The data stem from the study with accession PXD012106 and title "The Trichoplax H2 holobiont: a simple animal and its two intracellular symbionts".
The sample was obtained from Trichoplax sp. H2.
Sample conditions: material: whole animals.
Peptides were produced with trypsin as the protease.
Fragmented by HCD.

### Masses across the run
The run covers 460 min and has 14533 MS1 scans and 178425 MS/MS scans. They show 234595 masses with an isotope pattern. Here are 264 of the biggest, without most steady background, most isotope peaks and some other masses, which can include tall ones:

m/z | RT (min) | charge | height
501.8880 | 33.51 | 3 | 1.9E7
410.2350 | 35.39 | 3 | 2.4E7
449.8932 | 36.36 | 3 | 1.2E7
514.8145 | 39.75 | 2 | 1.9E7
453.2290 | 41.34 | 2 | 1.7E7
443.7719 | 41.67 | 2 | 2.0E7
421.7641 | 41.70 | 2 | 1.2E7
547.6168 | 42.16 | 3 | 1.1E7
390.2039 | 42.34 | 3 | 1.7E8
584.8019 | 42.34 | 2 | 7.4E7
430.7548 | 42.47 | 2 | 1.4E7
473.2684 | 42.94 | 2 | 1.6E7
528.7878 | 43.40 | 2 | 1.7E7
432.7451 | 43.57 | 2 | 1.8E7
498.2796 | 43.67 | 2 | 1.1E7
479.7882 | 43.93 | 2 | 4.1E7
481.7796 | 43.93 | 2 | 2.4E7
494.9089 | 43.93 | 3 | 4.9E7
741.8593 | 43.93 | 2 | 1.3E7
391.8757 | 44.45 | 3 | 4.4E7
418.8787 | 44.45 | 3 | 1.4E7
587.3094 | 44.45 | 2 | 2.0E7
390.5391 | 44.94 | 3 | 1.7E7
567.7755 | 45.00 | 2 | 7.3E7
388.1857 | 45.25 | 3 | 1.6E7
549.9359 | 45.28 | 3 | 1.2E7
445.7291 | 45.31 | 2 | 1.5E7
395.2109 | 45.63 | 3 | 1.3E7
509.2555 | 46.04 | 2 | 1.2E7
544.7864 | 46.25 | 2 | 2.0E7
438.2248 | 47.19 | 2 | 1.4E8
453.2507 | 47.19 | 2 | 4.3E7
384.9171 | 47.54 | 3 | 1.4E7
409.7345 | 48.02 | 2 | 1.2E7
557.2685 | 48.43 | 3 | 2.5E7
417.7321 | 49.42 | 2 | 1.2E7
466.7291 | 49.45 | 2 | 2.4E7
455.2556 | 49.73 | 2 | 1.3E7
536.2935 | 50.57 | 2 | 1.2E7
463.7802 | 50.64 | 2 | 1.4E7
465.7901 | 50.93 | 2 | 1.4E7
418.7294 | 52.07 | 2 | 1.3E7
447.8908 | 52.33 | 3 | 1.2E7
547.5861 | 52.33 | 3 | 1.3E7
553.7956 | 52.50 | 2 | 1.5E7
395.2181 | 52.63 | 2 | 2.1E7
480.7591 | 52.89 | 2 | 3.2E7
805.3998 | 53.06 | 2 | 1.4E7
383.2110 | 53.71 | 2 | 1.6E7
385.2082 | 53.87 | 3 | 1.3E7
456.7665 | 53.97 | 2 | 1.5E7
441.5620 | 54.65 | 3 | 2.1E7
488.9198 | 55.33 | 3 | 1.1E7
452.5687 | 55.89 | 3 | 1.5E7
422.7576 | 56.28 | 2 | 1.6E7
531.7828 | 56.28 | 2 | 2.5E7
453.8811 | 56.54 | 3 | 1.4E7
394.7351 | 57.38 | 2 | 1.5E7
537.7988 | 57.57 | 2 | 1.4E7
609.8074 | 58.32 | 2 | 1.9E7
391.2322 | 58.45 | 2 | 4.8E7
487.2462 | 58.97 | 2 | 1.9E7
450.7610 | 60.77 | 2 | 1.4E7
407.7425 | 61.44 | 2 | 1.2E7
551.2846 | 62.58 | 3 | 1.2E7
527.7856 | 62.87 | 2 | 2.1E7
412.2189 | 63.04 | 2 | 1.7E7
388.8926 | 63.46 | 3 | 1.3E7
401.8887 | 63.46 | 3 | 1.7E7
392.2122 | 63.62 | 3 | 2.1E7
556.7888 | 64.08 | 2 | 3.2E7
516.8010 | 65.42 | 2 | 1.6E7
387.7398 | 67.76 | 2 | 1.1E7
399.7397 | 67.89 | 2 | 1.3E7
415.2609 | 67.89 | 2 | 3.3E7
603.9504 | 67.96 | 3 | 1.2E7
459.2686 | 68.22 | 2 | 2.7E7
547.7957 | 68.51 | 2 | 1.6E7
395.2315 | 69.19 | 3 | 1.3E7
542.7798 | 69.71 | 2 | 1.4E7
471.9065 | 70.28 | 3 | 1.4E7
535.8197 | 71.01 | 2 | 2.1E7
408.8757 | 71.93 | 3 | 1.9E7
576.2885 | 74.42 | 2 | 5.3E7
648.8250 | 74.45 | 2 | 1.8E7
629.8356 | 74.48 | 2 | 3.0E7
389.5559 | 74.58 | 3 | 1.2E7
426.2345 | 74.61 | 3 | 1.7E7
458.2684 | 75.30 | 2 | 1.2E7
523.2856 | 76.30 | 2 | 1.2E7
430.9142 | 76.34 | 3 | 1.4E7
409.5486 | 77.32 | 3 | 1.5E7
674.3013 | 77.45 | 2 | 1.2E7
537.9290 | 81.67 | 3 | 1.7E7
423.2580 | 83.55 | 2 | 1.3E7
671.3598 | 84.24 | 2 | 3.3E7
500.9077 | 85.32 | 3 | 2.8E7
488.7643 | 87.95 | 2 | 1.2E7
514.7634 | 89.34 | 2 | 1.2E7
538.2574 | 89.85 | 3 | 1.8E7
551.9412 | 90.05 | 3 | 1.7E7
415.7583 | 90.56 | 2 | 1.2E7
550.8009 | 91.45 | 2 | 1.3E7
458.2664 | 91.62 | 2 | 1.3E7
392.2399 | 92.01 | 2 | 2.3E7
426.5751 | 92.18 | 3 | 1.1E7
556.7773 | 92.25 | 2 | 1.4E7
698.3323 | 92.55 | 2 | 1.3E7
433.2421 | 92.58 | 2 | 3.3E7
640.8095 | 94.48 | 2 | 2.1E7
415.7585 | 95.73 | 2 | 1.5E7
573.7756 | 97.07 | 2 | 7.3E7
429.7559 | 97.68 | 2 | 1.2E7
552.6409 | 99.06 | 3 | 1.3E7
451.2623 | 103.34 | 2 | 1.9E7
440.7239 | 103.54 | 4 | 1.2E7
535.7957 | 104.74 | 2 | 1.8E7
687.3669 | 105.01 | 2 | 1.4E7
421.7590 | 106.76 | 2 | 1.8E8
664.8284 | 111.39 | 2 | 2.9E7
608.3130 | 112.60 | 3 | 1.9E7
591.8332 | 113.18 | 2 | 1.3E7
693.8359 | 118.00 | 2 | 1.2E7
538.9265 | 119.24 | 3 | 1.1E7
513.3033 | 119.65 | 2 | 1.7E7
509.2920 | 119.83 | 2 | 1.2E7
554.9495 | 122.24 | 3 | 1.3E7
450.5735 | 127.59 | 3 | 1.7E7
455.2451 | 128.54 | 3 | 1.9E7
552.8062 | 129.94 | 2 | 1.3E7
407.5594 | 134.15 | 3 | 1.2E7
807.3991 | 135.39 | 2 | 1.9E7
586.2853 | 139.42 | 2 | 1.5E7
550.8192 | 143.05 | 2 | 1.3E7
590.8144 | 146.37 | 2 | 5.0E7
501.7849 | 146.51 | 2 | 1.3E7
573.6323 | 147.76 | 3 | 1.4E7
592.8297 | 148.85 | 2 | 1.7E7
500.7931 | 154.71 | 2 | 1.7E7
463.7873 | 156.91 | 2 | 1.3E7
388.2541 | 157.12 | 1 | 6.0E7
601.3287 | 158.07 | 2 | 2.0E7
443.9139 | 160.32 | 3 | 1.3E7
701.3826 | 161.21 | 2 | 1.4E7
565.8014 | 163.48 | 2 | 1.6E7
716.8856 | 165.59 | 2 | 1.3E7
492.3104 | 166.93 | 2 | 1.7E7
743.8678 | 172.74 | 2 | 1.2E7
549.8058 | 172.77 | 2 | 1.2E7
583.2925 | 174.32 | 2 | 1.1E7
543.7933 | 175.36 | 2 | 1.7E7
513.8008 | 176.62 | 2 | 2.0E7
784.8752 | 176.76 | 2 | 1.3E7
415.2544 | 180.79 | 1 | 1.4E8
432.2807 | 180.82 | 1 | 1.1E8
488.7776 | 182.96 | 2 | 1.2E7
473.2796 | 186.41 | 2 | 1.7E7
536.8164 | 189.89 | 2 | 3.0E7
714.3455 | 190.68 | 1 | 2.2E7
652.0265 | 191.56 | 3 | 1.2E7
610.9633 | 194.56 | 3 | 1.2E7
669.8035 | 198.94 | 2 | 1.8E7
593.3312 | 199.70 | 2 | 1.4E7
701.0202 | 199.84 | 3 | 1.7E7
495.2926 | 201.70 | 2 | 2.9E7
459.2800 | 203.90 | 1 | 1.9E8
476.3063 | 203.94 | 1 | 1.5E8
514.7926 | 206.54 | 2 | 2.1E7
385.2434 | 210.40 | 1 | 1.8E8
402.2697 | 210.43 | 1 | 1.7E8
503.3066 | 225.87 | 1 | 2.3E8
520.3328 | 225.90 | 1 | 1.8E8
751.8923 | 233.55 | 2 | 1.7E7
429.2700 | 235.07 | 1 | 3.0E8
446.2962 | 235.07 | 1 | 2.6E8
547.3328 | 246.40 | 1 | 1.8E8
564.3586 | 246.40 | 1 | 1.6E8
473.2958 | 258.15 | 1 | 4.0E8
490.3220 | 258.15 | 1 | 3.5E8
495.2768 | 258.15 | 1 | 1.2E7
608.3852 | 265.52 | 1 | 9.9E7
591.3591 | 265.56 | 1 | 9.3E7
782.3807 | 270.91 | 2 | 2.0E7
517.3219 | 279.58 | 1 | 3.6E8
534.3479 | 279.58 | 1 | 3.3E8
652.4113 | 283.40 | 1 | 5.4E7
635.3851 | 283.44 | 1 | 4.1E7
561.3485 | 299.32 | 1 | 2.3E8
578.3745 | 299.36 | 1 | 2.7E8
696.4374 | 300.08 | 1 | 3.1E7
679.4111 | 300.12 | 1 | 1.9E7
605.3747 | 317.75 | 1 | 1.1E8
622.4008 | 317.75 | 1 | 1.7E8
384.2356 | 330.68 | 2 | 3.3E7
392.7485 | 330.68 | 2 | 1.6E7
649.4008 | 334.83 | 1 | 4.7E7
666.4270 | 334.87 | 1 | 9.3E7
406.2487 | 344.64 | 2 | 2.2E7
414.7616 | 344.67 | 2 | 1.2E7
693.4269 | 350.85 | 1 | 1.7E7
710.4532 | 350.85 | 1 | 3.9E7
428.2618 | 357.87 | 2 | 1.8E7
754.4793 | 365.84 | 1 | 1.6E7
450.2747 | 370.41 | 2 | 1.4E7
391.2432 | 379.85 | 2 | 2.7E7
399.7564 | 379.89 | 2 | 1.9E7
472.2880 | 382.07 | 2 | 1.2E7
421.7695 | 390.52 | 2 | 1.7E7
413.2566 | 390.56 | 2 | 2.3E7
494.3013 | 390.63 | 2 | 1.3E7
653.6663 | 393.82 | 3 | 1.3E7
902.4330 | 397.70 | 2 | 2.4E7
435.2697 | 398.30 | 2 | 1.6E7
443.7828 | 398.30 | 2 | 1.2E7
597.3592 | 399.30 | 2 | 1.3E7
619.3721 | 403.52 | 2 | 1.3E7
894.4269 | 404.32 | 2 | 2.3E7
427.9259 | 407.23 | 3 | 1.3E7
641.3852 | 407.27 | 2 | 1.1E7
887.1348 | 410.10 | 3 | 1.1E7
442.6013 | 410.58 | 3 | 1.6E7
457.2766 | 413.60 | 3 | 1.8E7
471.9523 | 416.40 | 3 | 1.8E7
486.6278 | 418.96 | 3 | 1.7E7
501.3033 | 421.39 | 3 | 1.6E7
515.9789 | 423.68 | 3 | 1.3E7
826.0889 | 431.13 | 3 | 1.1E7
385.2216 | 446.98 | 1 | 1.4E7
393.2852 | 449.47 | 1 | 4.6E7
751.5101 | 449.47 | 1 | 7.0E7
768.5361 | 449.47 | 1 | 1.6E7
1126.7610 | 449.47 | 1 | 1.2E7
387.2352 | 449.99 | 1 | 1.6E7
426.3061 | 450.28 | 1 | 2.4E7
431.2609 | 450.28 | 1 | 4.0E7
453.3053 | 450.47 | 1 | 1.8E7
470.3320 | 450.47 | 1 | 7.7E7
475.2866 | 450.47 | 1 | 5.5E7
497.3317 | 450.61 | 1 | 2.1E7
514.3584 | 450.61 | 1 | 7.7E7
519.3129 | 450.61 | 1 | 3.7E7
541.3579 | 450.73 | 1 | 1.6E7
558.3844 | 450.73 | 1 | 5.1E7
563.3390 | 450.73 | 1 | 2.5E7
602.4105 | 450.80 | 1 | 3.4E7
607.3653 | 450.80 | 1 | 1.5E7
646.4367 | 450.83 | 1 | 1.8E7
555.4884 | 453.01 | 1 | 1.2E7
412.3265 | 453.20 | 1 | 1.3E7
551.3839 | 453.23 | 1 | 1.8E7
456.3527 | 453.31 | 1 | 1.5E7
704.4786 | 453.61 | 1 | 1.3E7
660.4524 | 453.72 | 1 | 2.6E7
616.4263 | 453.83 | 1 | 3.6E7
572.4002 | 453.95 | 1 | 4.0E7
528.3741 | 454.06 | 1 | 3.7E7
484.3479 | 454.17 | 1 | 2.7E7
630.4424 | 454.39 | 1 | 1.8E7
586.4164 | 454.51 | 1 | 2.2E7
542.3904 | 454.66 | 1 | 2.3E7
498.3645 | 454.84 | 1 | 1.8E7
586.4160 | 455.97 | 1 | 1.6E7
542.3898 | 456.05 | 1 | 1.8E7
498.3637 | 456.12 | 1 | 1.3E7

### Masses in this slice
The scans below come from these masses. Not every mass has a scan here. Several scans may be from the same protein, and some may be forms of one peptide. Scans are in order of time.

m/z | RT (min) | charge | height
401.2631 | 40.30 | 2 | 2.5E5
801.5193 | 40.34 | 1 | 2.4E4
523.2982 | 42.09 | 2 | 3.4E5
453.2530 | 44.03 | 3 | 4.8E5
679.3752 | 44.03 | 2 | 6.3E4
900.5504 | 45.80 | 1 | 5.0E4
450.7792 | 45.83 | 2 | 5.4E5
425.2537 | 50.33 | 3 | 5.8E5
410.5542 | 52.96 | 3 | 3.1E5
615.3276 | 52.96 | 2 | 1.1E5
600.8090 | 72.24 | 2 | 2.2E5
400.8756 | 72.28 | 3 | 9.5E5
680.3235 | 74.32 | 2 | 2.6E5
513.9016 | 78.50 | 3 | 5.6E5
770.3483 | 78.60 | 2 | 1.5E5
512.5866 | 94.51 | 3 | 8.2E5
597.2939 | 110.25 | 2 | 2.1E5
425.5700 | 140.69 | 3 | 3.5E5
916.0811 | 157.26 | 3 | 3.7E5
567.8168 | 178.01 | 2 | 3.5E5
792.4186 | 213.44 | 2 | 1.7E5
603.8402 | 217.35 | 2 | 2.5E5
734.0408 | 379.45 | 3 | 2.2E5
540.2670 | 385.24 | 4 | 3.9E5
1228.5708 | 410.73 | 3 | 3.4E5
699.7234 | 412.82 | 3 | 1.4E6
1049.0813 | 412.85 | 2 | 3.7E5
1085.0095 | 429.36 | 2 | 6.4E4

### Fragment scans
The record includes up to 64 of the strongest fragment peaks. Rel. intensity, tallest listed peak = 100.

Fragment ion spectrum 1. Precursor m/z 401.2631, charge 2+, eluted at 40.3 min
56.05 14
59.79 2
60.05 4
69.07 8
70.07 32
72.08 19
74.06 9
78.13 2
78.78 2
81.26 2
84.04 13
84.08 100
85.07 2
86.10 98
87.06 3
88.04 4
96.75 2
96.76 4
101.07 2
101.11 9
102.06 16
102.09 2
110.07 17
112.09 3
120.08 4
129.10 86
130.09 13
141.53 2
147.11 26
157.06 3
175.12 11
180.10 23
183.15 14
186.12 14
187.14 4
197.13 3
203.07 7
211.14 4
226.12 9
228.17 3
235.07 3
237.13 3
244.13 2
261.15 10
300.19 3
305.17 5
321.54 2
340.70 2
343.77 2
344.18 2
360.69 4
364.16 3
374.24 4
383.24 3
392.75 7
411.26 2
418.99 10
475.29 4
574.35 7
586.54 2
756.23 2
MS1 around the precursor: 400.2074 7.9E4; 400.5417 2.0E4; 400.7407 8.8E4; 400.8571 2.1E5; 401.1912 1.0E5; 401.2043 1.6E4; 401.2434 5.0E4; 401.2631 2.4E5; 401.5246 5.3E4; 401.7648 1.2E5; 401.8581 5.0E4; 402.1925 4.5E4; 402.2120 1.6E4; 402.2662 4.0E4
Putative peptide: KVVTINK
Est. probability: 0.98
Ions assigned: 72.08 [imm. V] | 74.06 [imm. T] | 84.08 [imm. K-NH3] | 86.10 [imm. L/I] | 87.06 [imm. N] | 101.11 [a1] | 129.10 [y1-H2O] | 130.09 [y1-NH3] | 147.11 [y1] | 211.14 [b2-NH3] | 228.17 [b2] | 244.13 [y2-NH3] | 261.15 [y2] | 300.19 [int. VVT] | 374.24 [y3] | 392.75 [precursor-NH3 2+] | 411.26 [b4-NH3] | 475.29 [y4] | 574.35 [y5]

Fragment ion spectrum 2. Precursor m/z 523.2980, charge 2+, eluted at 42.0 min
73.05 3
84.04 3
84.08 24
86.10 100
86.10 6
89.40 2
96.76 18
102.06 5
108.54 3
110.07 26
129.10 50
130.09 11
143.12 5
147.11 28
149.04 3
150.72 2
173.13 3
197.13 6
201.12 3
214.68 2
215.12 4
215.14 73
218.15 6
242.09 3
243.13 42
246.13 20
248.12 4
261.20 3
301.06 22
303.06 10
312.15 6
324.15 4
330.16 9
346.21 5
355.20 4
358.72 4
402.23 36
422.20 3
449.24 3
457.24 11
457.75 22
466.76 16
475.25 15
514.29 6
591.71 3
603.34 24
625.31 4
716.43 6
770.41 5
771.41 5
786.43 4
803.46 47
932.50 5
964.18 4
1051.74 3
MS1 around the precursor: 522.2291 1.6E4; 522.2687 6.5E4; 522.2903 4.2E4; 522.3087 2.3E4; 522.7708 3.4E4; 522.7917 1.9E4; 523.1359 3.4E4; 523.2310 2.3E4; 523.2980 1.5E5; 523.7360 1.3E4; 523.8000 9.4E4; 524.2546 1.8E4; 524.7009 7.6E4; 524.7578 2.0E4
Putative peptide: LESLKEQAK
Est. probability: 0.99
Ions assigned: 84.08 [imm. K-NH3] | 86.10 [imm. L/I] | 102.06 [imm. E] | 129.10 [y1-H2O] | 130.09 [y1-NH3] | 147.11 [y1] | 201.12 [y2-NH3] | 215.14 [a2] | 218.15 [y2] | 243.13 [b2] | 312.15 [b3-H2O] | 330.16 [b3] | 346.21 [y3] | 358.72 [y6 2+] | 402.23 [y7 2+] | 457.24 [y4-H2O] | 457.75 [y8-H2O 2+] | 466.76 [y8 2+] | 475.25 [y4] | 514.29 [precursor-H2O 2+] | 603.34 [y5] | 716.43 [y6] | 786.43 [y7-NH3] | 803.46 [y7] | 932.50 [y8]

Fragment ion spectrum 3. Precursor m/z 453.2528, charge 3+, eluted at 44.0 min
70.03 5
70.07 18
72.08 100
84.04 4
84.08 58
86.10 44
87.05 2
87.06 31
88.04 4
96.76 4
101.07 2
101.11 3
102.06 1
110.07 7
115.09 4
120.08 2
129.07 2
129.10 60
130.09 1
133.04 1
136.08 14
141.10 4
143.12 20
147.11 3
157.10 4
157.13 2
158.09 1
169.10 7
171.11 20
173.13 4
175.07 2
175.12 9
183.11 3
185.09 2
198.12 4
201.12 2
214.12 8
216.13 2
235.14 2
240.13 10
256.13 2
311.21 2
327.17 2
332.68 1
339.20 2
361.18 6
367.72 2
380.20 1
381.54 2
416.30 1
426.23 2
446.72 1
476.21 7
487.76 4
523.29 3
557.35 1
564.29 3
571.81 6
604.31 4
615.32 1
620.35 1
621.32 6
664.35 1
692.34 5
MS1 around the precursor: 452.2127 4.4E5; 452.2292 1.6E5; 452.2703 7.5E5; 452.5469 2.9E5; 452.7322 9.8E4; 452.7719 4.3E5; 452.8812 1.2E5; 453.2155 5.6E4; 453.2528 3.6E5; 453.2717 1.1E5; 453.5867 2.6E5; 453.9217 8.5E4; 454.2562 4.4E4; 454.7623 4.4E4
Putative peptide: KSPAAVSIKDGER
Est. probability: 0.99
Ions assigned: 70.07 [imm. P] | 72.08 [imm. V] | 84.04 [imm. E-H2O] | 84.08 [imm. K-NH3] | 86.10 [imm. L/I] | 88.04 [imm. D] | 101.11 [a1] | 102.06 [imm. E] | 157.10 [b3 2+] | 158.09 [y1-NH3] | 175.12 [y1] | 198.12 [b2-H2O] | 216.13 [b2] | 240.13 [int. PAA] | 256.13 [int. SPA] | 327.17 [int. SPAA] | 339.20 [int. PAAV] | 361.18 [y3] | 381.54 [y11 3+] | 426.23 [int. PAAVS] | 476.21 [y4] | 487.76 [y9 2+] | 523.29 [y10 2+] | 571.81 [y11 2+] | 604.31 [y5] | 615.32 [y12 2+]

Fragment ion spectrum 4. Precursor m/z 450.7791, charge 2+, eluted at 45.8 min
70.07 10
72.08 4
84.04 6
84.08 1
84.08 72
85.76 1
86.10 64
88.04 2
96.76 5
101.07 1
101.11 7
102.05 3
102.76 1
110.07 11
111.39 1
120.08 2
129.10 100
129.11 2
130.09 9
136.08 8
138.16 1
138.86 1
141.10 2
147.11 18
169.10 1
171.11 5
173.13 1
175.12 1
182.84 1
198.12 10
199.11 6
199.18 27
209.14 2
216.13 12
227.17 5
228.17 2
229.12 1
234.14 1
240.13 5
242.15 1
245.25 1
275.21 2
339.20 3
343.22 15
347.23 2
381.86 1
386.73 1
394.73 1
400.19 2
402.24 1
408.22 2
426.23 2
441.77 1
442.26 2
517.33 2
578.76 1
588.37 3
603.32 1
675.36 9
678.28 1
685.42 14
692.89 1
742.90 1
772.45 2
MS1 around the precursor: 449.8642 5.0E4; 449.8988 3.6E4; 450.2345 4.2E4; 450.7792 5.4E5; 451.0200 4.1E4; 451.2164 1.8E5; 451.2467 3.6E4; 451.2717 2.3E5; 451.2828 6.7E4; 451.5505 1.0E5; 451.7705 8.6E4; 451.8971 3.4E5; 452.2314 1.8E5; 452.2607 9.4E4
Compared with scan 3, this peptide measures about 457.19 Da lighter. Shared peaks include that scan's b2. Shifted by that mass, divided by the ion's charge: that scan's y5 to 147.11 (y1 here), y11 2+ to 343.22 (y7 2+ here), y12 2+ to 386.73 (y8 2+ here).
Putative peptide: KSPAAVSIK
Est. probability: 0.99
Ions assigned: 70.07 [imm. P] | 72.08 [imm. V] | 84.08 [imm. K-NH3] | 86.10 [imm. L/I] | 101.11 [a1] | 129.10 [y1-H2O] | 130.09 [y1-NH3] | 147.11 [y1] | 198.12 [b2-H2O] | 199.11 [b2-NH3] | 216.13 [b2] | 240.13 [int. PAA] | 242.15 [int. AAV] | 339.20 [int. PAAV] | 343.22 [y7 2+] | 347.23 [y3] | 386.73 [y8 2+] | 441.77 [precursor-H2O 2+] | 442.26 [precursor-NH3 2+] | 517.33 [y5] | 588.37 [y6] | 685.42 [y7] | 772.45 [y8]

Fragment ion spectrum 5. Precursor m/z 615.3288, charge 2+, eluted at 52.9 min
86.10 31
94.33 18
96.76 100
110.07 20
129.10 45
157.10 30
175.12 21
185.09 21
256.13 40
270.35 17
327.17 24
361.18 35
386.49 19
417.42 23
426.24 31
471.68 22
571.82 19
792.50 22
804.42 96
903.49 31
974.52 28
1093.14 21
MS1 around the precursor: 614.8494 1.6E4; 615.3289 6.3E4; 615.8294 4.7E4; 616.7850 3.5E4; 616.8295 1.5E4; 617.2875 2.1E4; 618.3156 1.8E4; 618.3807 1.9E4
Against scan 3, the neutral mass is about 128.09 Da lighter. The peaks in common include scan 3's y1, y3 and y11 2+.
Putative peptide: SPAAVSIKDGER
Est. probability: 0.99
Ions assigned: 86.10 [imm. L/I] | 157.10 [a2] | 175.12 [y1] | 185.09 [b2] | 256.13 [b3] | 327.17 [b4] | 361.18 [y3] | 426.24 [b5] | 571.82 [y11 2+] | 804.42 [y7] | 903.49 [y8] | 974.52 [y9]

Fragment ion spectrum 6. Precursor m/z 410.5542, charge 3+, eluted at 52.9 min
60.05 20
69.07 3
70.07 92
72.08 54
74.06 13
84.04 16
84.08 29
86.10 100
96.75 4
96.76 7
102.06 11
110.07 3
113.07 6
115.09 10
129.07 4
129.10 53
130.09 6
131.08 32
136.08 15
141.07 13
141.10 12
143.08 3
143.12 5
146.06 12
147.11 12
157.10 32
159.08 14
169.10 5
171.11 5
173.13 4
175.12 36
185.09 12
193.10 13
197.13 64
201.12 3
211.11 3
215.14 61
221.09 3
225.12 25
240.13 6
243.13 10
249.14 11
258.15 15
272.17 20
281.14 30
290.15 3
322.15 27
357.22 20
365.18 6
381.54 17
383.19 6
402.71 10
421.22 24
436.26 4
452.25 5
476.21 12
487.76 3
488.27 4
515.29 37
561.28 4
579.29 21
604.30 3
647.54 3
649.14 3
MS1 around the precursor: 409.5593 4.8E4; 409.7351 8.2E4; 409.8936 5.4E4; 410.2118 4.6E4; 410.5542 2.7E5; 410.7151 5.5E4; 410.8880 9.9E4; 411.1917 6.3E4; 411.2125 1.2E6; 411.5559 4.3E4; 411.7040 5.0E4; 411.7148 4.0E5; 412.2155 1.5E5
Compared with scan 3, this peptide measures about 128.10 Da lighter. Shared peaks include scan 3's y1, y4, y5, y9 2+ and y11 3+.
Putative peptide: SPAAVSIKDGER
Est. probability: 0.98
Ions assigned: 60.05 [a1] | 70.07 [imm. P] | 72.08 [imm. V] | 84.04 [imm. E-H2O] | 84.08 [imm. K-NH3] | 86.10 [imm. L/I] | 102.06 [imm. E] | 157.10 [a2] | 175.12 [y1] | 185.09 [b2] | 240.13 [int. PAA] | 381.54 [y11 3+] | 402.71 [y7 2+] | 452.25 [y8 2+] | 476.21 [y4] | 487.76 [y9 2+] | 488.27 [y9 2+ iso1] | 604.30 [y5]

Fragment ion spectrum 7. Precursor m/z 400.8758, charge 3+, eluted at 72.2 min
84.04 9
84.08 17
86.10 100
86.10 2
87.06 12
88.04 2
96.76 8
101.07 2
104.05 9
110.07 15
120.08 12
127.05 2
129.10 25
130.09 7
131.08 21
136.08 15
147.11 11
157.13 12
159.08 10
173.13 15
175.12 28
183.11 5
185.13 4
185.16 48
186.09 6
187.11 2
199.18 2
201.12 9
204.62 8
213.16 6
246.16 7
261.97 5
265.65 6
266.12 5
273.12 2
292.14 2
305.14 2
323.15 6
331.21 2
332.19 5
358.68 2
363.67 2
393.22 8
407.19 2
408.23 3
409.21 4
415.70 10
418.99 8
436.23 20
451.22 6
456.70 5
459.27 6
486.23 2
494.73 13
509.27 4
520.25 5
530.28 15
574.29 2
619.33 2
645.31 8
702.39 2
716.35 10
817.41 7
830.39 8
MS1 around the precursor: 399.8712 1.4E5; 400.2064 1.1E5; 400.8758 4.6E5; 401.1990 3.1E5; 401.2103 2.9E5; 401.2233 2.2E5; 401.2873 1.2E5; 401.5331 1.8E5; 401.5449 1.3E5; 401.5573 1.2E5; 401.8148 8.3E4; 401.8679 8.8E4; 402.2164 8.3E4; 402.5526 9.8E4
Putative peptide: VLSANADHFAR
Est. probability: 0.99
Ions assigned: 86.10 [imm. L/I] | 87.06 [imm. N] | 88.04 [imm. D] | 110.07 [imm. H] | 120.08 [imm. F] | 131.08 [int. SA-CO] | 159.08 [int. SA] | 173.13 [int. LS-CO] | 175.12 [y1] | 183.11 [int. LS-H2O] | 185.16 [a2] | 186.09 [int. AN] | 201.12 [int. LS] | 213.16 [b2] | 246.16 [y2] | 265.65 [y4 2+] | 273.12 [int. SAN] | 358.68 [y6 2+] | 393.22 [y3] | 407.19 [y7-NH3 2+] | 415.70 [y7 2+] | 451.22 [y8 2+] | 494.73 [y9 2+] | 530.28 [y4] | 645.31 [y5] | 716.35 [y6] | 830.39 [y7]
Likely interfering peptide: LASIDKDGINR [z=3] - 185.13 [b2] | 459.27 [y4] | 574.29 [y5] | 702.39 [y6] | 817.41 [y7]

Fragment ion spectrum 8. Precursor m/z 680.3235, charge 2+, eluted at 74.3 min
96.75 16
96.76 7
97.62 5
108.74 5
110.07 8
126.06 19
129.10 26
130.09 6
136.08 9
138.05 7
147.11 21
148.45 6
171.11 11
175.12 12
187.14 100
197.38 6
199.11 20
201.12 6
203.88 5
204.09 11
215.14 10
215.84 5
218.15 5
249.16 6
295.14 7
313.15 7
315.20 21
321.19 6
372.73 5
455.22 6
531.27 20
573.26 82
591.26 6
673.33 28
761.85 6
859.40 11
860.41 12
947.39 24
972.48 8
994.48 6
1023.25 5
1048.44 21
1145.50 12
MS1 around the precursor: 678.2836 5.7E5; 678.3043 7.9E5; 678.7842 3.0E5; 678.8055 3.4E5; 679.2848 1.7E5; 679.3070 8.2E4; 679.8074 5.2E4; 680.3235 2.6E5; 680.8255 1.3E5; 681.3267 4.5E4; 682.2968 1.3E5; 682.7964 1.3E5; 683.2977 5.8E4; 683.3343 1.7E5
Putative peptide: TLPTNC(cam)PTC(cam)PAK
Est. probability: 0.99
Ions assigned: 129.10 [y1-H2O] | 130.09 [y1-NH3] | 147.11 [y1] | 171.11 [int. PT-CO] | 187.14 [a2] | 199.11 [int. PT] | 201.12 [y2-NH3] | 215.14 [b2] | 218.15 [y2] | 295.14 [int. PTN-H2O] | 313.15 [int. PTN] | 315.20 [y3] | 573.26 [y10 2+] | 673.33 [y6] | 1145.50 [y10]

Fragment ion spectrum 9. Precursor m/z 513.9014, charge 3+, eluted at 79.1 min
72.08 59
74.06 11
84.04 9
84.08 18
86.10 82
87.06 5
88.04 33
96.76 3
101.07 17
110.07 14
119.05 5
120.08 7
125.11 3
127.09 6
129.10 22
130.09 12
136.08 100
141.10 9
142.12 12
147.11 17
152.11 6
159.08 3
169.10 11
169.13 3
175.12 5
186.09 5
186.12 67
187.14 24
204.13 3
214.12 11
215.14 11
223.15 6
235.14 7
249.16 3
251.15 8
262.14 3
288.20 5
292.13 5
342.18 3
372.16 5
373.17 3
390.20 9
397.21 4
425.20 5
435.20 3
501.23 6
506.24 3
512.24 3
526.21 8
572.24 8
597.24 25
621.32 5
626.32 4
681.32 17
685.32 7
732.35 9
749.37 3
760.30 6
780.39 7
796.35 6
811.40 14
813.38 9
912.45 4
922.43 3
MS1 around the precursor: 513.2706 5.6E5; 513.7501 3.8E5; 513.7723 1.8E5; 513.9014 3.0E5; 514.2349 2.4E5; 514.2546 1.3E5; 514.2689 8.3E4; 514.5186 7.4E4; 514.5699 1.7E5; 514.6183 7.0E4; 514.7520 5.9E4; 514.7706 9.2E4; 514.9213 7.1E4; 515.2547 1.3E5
Putative peptide: HIDC(cam)AYVYQNEK
Est. probability: 0.99
Ions assigned: 72.08 [imm. V] | 74.06 [y1 2+] | 84.04 [imm. E-H2O] | 84.08 [imm. K-NH3] | 86.10 [imm. L/I] | 87.06 [imm. N] | 88.04 [imm. D] | 101.07 [imm. Q] | 110.07 [imm. H] | 129.10 [y1-H2O] | 130.09 [y1-NH3] | 136.08 [imm. Y] | 147.11 [y1] | 223.15 [a2] | 251.15 [b2] | 292.13 [int. YQ] | 373.17 [y3-NH3] | 390.20 [y3] | 501.23 [y4-NH3] | 526.21 [b4] | 597.24 [b5] | 681.32 [y5] | 760.30 [b6] | 780.39 [y6]
Likely interfering peptide: NVQLM(ox)YDK [z=2] - 214.12 [b2] | 262.14 [y2] | 342.18 [b3] | 425.20 [y3] | 572.24 [y4] | 685.32 [y5] | 813.38 [y6] | 912.45 [y7]

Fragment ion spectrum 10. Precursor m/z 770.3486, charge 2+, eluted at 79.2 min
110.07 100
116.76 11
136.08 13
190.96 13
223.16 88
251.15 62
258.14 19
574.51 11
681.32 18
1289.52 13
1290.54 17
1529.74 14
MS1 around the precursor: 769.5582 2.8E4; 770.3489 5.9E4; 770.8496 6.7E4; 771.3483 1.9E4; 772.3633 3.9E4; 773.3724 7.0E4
Putative peptide: HIDC(cam)AYVYQNEK
Est. probability: 0.60
Ions assigned: 110.07 [imm. H] | 136.08 [imm. Y] | 223.16 [a2] | 251.15 [b2] | 258.14 [y2-H2O] | 681.32 [y5]

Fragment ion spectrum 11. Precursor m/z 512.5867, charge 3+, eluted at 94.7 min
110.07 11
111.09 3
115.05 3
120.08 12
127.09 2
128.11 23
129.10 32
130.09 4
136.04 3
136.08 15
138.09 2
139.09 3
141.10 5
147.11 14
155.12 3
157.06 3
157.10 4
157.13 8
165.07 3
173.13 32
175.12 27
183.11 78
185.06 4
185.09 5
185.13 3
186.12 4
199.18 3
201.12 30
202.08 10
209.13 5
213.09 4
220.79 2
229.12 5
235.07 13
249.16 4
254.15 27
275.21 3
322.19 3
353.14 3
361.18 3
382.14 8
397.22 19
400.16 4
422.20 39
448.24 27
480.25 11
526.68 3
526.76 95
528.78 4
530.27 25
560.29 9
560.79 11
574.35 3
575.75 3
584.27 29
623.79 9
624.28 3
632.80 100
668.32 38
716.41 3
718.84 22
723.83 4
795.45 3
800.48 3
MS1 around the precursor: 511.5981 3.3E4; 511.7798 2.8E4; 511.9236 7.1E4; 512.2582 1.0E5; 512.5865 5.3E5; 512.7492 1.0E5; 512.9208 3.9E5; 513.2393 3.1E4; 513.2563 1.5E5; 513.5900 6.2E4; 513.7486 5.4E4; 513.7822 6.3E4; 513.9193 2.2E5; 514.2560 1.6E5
Putative peptide: VTAPDGSDIYRGER
Est. probability: 0.99
Ions assigned: 136.08 [imm. Y] | 173.13 [a2] | 175.12 [y1] | 183.11 [b2-H2O] | 185.09 [int. PD-CO] | 201.12 [b2] | 213.09 [int. PD] | 229.12 [int. DI] | 254.15 [b3-H2O] | 361.18 [y3] | 397.22 [y6 2+] | 422.20 [y11 3+] | 526.76 [y9 2+] | 584.27 [y10 2+] | 623.79 [y11-H2O 2+] | 624.28 [y11-NH3 2+] | 632.80 [y11 2+] | 668.32 [y12 2+] | 718.84 [y13 2+]

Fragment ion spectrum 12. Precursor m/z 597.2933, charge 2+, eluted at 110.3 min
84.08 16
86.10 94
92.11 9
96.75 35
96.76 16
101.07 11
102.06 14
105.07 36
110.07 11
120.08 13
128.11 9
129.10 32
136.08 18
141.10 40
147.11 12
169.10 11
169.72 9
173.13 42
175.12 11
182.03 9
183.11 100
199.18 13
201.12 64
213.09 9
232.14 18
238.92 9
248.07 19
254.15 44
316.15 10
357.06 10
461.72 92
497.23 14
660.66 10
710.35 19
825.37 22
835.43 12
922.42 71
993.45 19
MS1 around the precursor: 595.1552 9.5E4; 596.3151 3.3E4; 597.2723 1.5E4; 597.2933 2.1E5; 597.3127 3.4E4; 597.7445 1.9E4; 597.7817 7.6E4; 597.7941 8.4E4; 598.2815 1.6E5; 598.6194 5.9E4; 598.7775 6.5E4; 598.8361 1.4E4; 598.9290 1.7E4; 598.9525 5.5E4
Against scan 11, the neutral mass is about 342.17 Da lighter. Shared peaks include scan 11's b2 and y1. Shifted by that mass, divided by the ion's charge: that scan's y11 2+ to 461.72 (y8 2+ here), y12 2+ to 497.23 (y9 2+ here).
Putative peptide: VTAPDGSDIYR
Est. probability: 0.99
Ions assigned: 86.10 [imm. L/I] | 136.08 [imm. Y] | 141.10 [int. AP-CO] | 169.10 [int. AP] | 173.13 [a2] | 175.12 [y1] | 183.11 [b2-H2O] | 201.12 [b2] | 213.09 [int. PD] | 254.15 [b3-H2O] | 316.15 [int. SDI] | 461.72 [y8 2+] | 497.23 [y9 2+] | 710.35 [y6] | 825.37 [y7] | 922.42 [y8] | 993.45 [y9]

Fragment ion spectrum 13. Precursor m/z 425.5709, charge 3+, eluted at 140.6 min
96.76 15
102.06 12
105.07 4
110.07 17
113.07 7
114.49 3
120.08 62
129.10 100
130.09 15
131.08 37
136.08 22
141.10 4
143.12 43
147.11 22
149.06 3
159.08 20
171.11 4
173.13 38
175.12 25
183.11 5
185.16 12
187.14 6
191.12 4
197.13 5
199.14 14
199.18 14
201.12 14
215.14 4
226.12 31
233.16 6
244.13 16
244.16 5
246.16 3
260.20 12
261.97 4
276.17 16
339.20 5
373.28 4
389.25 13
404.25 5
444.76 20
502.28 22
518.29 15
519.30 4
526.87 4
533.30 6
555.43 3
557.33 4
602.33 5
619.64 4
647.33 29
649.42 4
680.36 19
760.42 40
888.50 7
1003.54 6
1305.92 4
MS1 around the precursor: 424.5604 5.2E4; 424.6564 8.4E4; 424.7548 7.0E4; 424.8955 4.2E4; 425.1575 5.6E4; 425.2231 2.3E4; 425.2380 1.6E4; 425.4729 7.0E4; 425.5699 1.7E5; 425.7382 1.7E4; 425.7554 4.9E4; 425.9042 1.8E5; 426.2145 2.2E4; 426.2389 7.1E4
Putative peptide: ASIDKLEELTR
Est. probability: 0.99
Ions assigned: 102.06 [imm. E] | 131.08 [a2] | 159.08 [b2] | 175.12 [y1] | 244.16 [a3] | 276.17 [y2] | 389.25 [y3] | 444.76 [y7 2+] | 502.28 [y8 2+] | 518.29 [y4] | 602.33 [y10 2+] | 647.33 [y5] | 760.42 [y6] | 888.50 [y7] | 1003.54 [y8]

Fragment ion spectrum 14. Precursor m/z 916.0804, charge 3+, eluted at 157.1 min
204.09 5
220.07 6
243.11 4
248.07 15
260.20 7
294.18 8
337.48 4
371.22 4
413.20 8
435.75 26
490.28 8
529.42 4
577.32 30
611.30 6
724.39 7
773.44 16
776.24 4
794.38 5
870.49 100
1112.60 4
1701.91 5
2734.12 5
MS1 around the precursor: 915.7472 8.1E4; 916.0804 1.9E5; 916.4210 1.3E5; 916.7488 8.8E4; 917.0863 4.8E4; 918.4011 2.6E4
Putative peptide: C(cam)SPSLDESNQQANSDNQPPVSTELK with an M+1 precursor
Est. probability: 0.85
Ions assigned: 220.07 [a2] | 243.11 [int. NQ] | 248.07 [b2] | 260.20 [y2] | 294.18 [int. PPV] | 413.20 [int. PSLD] | 435.75 [y8 2+] | 490.28 [y4] | 577.32 [y5] | 611.30 [int. PPVSTE] | 773.44 [y7] | 870.49 [y8] | 1112.60 [y10]

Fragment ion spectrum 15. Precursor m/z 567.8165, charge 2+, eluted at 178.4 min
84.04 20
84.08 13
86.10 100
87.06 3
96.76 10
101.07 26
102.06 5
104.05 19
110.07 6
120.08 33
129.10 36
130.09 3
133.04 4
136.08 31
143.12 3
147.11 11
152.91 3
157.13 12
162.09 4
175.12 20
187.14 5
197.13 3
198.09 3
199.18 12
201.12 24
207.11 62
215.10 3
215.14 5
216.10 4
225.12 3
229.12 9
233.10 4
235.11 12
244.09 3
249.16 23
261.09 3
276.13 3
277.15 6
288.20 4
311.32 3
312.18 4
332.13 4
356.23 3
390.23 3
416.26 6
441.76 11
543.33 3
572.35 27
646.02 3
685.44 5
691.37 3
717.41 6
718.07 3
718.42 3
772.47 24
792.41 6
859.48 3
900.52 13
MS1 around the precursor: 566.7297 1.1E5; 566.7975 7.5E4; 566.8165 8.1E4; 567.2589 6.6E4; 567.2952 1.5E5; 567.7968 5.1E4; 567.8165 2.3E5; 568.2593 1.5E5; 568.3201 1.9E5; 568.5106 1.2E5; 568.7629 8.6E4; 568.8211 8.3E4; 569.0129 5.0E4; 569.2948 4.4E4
Putative peptide: SFQSLGVQLR
Est. probability: 0.99
Ions assigned: 84.04 [imm. Q-NH3] | 86.10 [imm. L/I] | 101.07 [imm. Q] | 120.08 [imm. F] | 175.12 [y1] | 198.09 [int. QS-H2O] | 201.12 [int. SL] | 207.11 [a2] | 216.10 [int. QS] | 235.11 [b2] | 276.13 [int. FQ] | 288.20 [y2] | 416.26 [y3] | 441.76 [y8-H2O 2+] | 572.35 [y5] | 685.44 [y6] | 772.47 [y7] | 900.52 [y8]

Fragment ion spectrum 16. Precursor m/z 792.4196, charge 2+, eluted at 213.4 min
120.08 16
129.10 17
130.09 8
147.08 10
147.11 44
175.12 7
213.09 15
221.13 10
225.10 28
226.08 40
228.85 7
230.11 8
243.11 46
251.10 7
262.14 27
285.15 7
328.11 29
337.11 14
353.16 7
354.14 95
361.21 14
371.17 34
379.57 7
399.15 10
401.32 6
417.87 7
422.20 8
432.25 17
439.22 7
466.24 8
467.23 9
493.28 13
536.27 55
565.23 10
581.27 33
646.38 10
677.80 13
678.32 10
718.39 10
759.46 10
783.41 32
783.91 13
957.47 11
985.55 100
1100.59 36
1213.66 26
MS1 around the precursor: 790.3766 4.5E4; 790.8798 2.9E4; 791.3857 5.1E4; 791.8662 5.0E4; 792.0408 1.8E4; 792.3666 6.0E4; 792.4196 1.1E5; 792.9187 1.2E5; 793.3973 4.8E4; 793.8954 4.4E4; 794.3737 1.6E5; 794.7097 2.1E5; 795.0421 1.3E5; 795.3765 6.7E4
Putative peptide: QNQLDPELTLAVDK
Est. probability: 0.99
Ions assigned: 129.10 [y1-H2O] | 130.09 [y1-NH3] | 147.11 [y1] | 213.09 [int. DP] | 225.10 [b2-H2O] | 226.08 [b2-NH3] | 243.11 [b2] | 262.14 [y2] | 353.16 [b3-H2O] | 354.14 [b3-NH3] | 361.21 [y3] | 371.17 [b3] | 432.25 [y4] | 466.24 [b4-H2O] | 467.23 [b4-NH3] | 493.28 [y9 2+] | 581.27 [b5-H2O] | 646.38 [y6] | 678.32 [b6-H2O] | 759.46 [y7] | 783.41 [precursor-H2O 2+] | 783.91 [precursor-NH3 2+] | 985.55 [y9] | 1100.59 [y10] | 1213.66 [y11]

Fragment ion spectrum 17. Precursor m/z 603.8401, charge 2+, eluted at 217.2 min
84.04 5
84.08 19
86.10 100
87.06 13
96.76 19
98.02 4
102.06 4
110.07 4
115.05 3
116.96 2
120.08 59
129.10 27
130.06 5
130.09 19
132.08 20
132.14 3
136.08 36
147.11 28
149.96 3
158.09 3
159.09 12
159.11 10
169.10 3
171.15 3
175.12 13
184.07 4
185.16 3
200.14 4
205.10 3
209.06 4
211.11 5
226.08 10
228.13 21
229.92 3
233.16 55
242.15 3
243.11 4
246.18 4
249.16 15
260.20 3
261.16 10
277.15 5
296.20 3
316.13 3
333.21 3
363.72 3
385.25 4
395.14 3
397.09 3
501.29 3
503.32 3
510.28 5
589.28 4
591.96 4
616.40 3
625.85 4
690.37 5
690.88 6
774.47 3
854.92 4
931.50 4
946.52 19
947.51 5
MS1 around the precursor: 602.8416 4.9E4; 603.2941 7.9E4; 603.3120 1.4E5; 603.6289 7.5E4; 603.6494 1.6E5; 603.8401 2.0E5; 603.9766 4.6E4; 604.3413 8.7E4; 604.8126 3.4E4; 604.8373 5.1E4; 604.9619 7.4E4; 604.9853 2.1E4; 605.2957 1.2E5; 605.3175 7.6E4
Putative peptide: LFGDSALAVSVK
Est. probability: 0.99
Ions assigned: 84.08 [imm. K-NH3] | 86.10 [imm. L/I] | 120.08 [imm. F] | 129.10 [y1-H2O] | 130.09 [y1-NH3] | 147.11 [y1] | 205.10 [int. FG] | 233.16 [a2] | 246.18 [y2] | 261.16 [b2] | 333.21 [y3] | 503.32 [y5] | 616.40 [y6] | 774.47 [y8] | 946.52 [y10]

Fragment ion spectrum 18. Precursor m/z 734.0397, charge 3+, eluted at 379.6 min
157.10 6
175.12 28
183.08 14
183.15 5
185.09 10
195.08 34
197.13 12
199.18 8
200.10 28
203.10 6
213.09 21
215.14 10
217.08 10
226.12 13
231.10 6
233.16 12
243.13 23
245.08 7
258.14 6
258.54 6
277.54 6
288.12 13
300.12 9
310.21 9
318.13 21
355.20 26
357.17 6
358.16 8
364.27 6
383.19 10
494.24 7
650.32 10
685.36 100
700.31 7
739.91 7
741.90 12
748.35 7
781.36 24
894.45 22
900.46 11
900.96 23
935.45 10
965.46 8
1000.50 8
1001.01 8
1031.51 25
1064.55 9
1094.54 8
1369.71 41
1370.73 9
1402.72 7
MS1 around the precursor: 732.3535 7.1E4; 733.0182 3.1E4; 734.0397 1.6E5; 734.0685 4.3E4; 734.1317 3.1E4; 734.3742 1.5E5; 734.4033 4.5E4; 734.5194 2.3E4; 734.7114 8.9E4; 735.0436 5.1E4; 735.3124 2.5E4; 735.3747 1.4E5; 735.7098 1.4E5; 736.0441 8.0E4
Putative peptide: ETGLSETLPQLHIMGVGFDR
Est. probability: 0.99
Ions assigned: 157.10 [int. GV] | 175.12 [y1] | 197.13 [int. TL-H2O] | 203.10 [a2] | 213.09 [b2-H2O] | 215.14 [int. TL] | 217.08 [int. SE] | 226.12 [int. PQ] | 231.10 [b2] | 258.14 [int. GLS] | 288.12 [b3] | 300.12 [int. SET-H2O] | 318.13 [int. SET] | 383.19 [b4-H2O] | 494.24 [y4] | 650.32 [y6] | 685.36 [y12 2+] | 700.31 [b7-H2O] | 741.90 [y13 2+] | 781.36 [y7] | 894.45 [y8] | 900.46 [y16 2+] | 900.96 [y16 2+ iso1] | 1031.51 [y9] | 1369.71 [y12] | 1402.72 [b13-NH3]

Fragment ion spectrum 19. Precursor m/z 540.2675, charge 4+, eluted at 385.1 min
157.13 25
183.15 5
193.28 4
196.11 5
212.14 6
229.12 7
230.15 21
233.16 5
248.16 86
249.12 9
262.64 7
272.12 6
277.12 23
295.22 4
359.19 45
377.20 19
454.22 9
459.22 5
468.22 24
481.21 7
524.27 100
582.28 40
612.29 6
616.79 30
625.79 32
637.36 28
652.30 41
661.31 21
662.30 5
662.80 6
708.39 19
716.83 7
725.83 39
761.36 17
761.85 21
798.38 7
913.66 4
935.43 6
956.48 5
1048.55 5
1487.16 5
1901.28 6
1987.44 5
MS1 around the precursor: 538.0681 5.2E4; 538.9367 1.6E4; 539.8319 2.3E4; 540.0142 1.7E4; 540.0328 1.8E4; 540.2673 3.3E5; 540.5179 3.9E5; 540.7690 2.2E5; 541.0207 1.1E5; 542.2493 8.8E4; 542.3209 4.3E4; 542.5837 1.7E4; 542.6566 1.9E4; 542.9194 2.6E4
Putative peptide: LDDHGLFHLDSAEAIFETK
Est. probability: 0.99
Ions assigned: 229.12 [b2] | 230.15 [y2-H2O] | 248.16 [y2] | 249.12 [int. FE-CO] | 262.64 [y4 2+] | 272.12 [int. AEA] | 277.12 [int. FE] | 359.19 [y3-H2O] | 377.20 [y3] | 459.22 [b8-H2O 2+] | 468.22 [b8 2+] | 481.21 [b4] | 524.27 [y4] | 582.28 [b10 2+] | 616.79 [b11-H2O 2+] | 625.79 [b11 2+] | 637.36 [y5] | 652.30 [b12-H2O 2+] | 661.31 [b12 2+] | 708.39 [y6] | 716.83 [b13-H2O 2+] | 725.83 [b13 2+] | 761.36 [b14 2+] | 761.85 [b14 2+ iso1] | 798.38 [b7] | 935.43 [b8] | 956.48 [y17-H2O 2+]

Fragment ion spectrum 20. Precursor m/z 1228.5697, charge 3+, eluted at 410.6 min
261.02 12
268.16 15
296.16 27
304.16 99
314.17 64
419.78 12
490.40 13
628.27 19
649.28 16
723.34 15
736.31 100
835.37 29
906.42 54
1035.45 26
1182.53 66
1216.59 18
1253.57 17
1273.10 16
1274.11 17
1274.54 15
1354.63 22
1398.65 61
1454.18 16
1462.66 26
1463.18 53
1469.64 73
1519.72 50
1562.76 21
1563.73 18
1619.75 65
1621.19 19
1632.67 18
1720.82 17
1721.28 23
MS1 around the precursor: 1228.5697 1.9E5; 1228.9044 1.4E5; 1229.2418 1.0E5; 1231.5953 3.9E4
Putative peptide: EIAMNSLESYIVDTQDKLYSEAFEAVSTEDER with an M+1 precursor
Est. probability: 0.99
Ions assigned: 296.16 [b3-H2O] | 304.16 [y2] | 314.17 [b3] | 628.27 [b6-H2O] | 649.28 [y5] | 736.31 [y6] | 835.37 [y7] | 906.42 [y8] | 1035.45 [y9] | 1182.53 [y10] | 1253.57 [y11] | 1273.10 [y22 2+] | 1354.63 [y23 2+] | 1454.18 [y25-NH3 2+] | 1462.66 [y25 2+] | 1469.64 [y13] | 1562.76 [y27 2+] | 1619.75 [y28 2+] | 1632.67 [y14] | 1720.82 [y30 2+]

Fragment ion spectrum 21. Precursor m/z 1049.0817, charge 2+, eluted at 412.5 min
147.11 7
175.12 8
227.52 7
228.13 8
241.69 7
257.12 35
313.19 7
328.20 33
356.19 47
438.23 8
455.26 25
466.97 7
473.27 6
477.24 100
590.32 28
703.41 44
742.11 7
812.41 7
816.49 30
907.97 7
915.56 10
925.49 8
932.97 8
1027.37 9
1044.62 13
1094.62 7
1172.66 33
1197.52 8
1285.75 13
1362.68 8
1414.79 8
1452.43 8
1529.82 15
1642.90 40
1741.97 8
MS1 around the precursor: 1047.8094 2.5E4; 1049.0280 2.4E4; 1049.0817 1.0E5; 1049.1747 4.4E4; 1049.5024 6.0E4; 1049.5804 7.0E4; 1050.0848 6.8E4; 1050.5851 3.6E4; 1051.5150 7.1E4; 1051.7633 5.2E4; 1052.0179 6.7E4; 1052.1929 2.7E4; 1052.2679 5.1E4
Putative peptide: AANVVLDEIEQVILIGGSTR
Est. probability: 0.99
Ions assigned: 175.12 [y1] | 228.13 [int. QV] | 257.12 [b3] | 313.19 [int. NVV] | 328.20 [a4] | 356.19 [b4] | 438.23 [b5-NH3] | 455.26 [b5] | 477.24 [y5] | 590.32 [y6] | 703.41 [y7] | 812.41 [b8] | 816.49 [y8] | 915.56 [y9] | 925.49 [b9] | 1172.66 [y11] | 1285.75 [y12] | 1414.79 [y13] | 1529.82 [y14] | 1642.90 [y15] | 1741.97 [y16]

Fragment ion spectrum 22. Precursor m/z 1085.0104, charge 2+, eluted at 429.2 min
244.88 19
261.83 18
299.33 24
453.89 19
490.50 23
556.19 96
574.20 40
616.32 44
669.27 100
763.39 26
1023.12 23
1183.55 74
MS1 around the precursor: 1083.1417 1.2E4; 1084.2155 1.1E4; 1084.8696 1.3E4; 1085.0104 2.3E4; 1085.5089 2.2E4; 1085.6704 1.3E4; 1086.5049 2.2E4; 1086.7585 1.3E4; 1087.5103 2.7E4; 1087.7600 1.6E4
Putative peptide: (ac)-ADDETILSVFASDFPASWR
Est. probability: 0.60
Ions assigned: 556.19 [b5-H2O] | 574.20 [b5] | 616.32 [y5] | 669.27 [b6-H2O] | 763.39 [y6] | 1183.55 [y10]

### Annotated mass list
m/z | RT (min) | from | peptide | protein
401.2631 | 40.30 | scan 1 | KVVTINK | Hypoxia up-regulated protein 1 (B3SCT3)
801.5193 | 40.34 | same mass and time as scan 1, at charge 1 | KVVTINK | Hypoxia up-regulated protein 1 (B3SCT3)
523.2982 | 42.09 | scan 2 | LESLKEQAK | Hypoxia up-regulated protein 1 (B3SCT3)
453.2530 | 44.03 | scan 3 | KSPAAVSIKDGER | Hypoxia up-regulated protein 1 (B3SCT3)
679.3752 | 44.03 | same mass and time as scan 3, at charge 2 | KSPAAVSIKDGER | Hypoxia up-regulated protein 1 (B3SCT3)
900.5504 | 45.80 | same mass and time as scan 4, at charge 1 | KSPAAVSIK | Hypoxia up-regulated protein 1 (B3SCT3)
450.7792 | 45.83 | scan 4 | KSPAAVSIK | Hypoxia up-regulated protein 1 (B3SCT3)
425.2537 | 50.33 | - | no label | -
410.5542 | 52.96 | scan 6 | SPAAVSIKDGER | Hypoxia up-regulated protein 1 (B3SCT3)
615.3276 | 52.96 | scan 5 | SPAAVSIKDGER | Hypoxia up-regulated protein 1 (B3SCT3)
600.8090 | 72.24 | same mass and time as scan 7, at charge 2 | VLSANADHFAR | Hypoxia up-regulated protein 1 (B3SCT3)
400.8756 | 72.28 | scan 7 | VLSANADHFAR | Hypoxia up-regulated protein 1 (B3SCT3)
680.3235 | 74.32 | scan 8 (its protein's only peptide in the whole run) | TLPTNC(cam)PTC(cam)PAK | Receptor L-domain domain-containing protein (B3RT17) (rests on one peptide)
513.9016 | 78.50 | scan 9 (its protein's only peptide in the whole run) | HIDC(cam)AYVYQNEK | NADP-dependent oxidoreductase domain-containing protein (B3S511) (rests on one peptide)
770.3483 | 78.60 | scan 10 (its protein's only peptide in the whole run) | HIDC(cam)AYVYQNEK (uncertain) | NADP-dependent oxidoreductase domain-containing protein (B3S511), if the peptide is right (rests on one peptide)
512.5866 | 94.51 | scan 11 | VTAPDGSDIYRGER | GOLD domain-containing protein (B3S4C9)
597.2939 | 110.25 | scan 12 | VTAPDGSDIYR | GOLD domain-containing protein (B3S4C9)
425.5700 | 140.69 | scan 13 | ASIDKLEELTR | Hypoxia up-regulated protein 1 (B3SCT3)
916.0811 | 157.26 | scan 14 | C(cam)SPSLDESNQQANSDNQPPVSTELK with an M+1 precursor | Uncharacterized protein (B3SC49)
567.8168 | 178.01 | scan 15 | SFQSLGVQLR | Uncharacterized protein (B3SC49)
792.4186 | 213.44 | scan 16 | QNQLDPELTLAVDK | Uncharacterized protein (B3SC49)
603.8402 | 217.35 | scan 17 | LFGDSALAVSVK | Hypoxia up-regulated protein 1 (B3SCT3)
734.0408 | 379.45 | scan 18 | ETGLSETLPQLHIMGVGFDR | Hypoxia up-regulated protein 1 (B3SCT3)
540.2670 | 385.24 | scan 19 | LDDHGLFHLDSAEAIFETK | Hypoxia up-regulated protein 1 (B3SCT3)
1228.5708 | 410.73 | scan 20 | EIAMNSLESYIVDTQDKLYSEAFEAVSTEDER with an M+1 precursor | Hypoxia up-regulated protein 1 (B3SCT3)
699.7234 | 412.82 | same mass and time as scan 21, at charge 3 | AANVVLDEIEQVILIGGSTR | Hypoxia up-regulated protein 1 (B3SCT3)
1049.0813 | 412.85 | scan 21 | AANVVLDEIEQVILIGGSTR | Hypoxia up-regulated protein 1 (B3SCT3)
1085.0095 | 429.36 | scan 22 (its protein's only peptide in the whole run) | (ac)-ADDETILSVFASDFPASWR (uncertain) | Conserved oligomeric Golgi complex subunit 8 (B3RTW5), if the peptide is right (rests on one peptide)

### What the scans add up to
- Scans 1, 2, 3, 4, 5, 6, 7, 13, 17, 18, 19, 20 and 21: 12 peptides of Hypoxia up-regulated protein 1 (TRIADDRAFT_33578, B3SCT3, Trichoplax adhaerens). These scans cover residues 35-59, 220-239, 288-298, 338-357, 445-451, 511-529, 620-630, 639-670 and 700-708 of its 900 residues.
- Scans 11 and 12: 2 peptides of GOLD domain-containing protein (TRIADDRAFT_38063, B3S4C9, Trichoplax adhaerens). These scans cover residues 61-74 of its 206 residues.
- Scans 14, 15 and 16: 3 peptides of Uncharacterized protein (TRIADDRAFT_61881, B3SC49, Trichoplax adhaerens). These scans cover residues 101-125 and 200-223 of its 257 residues.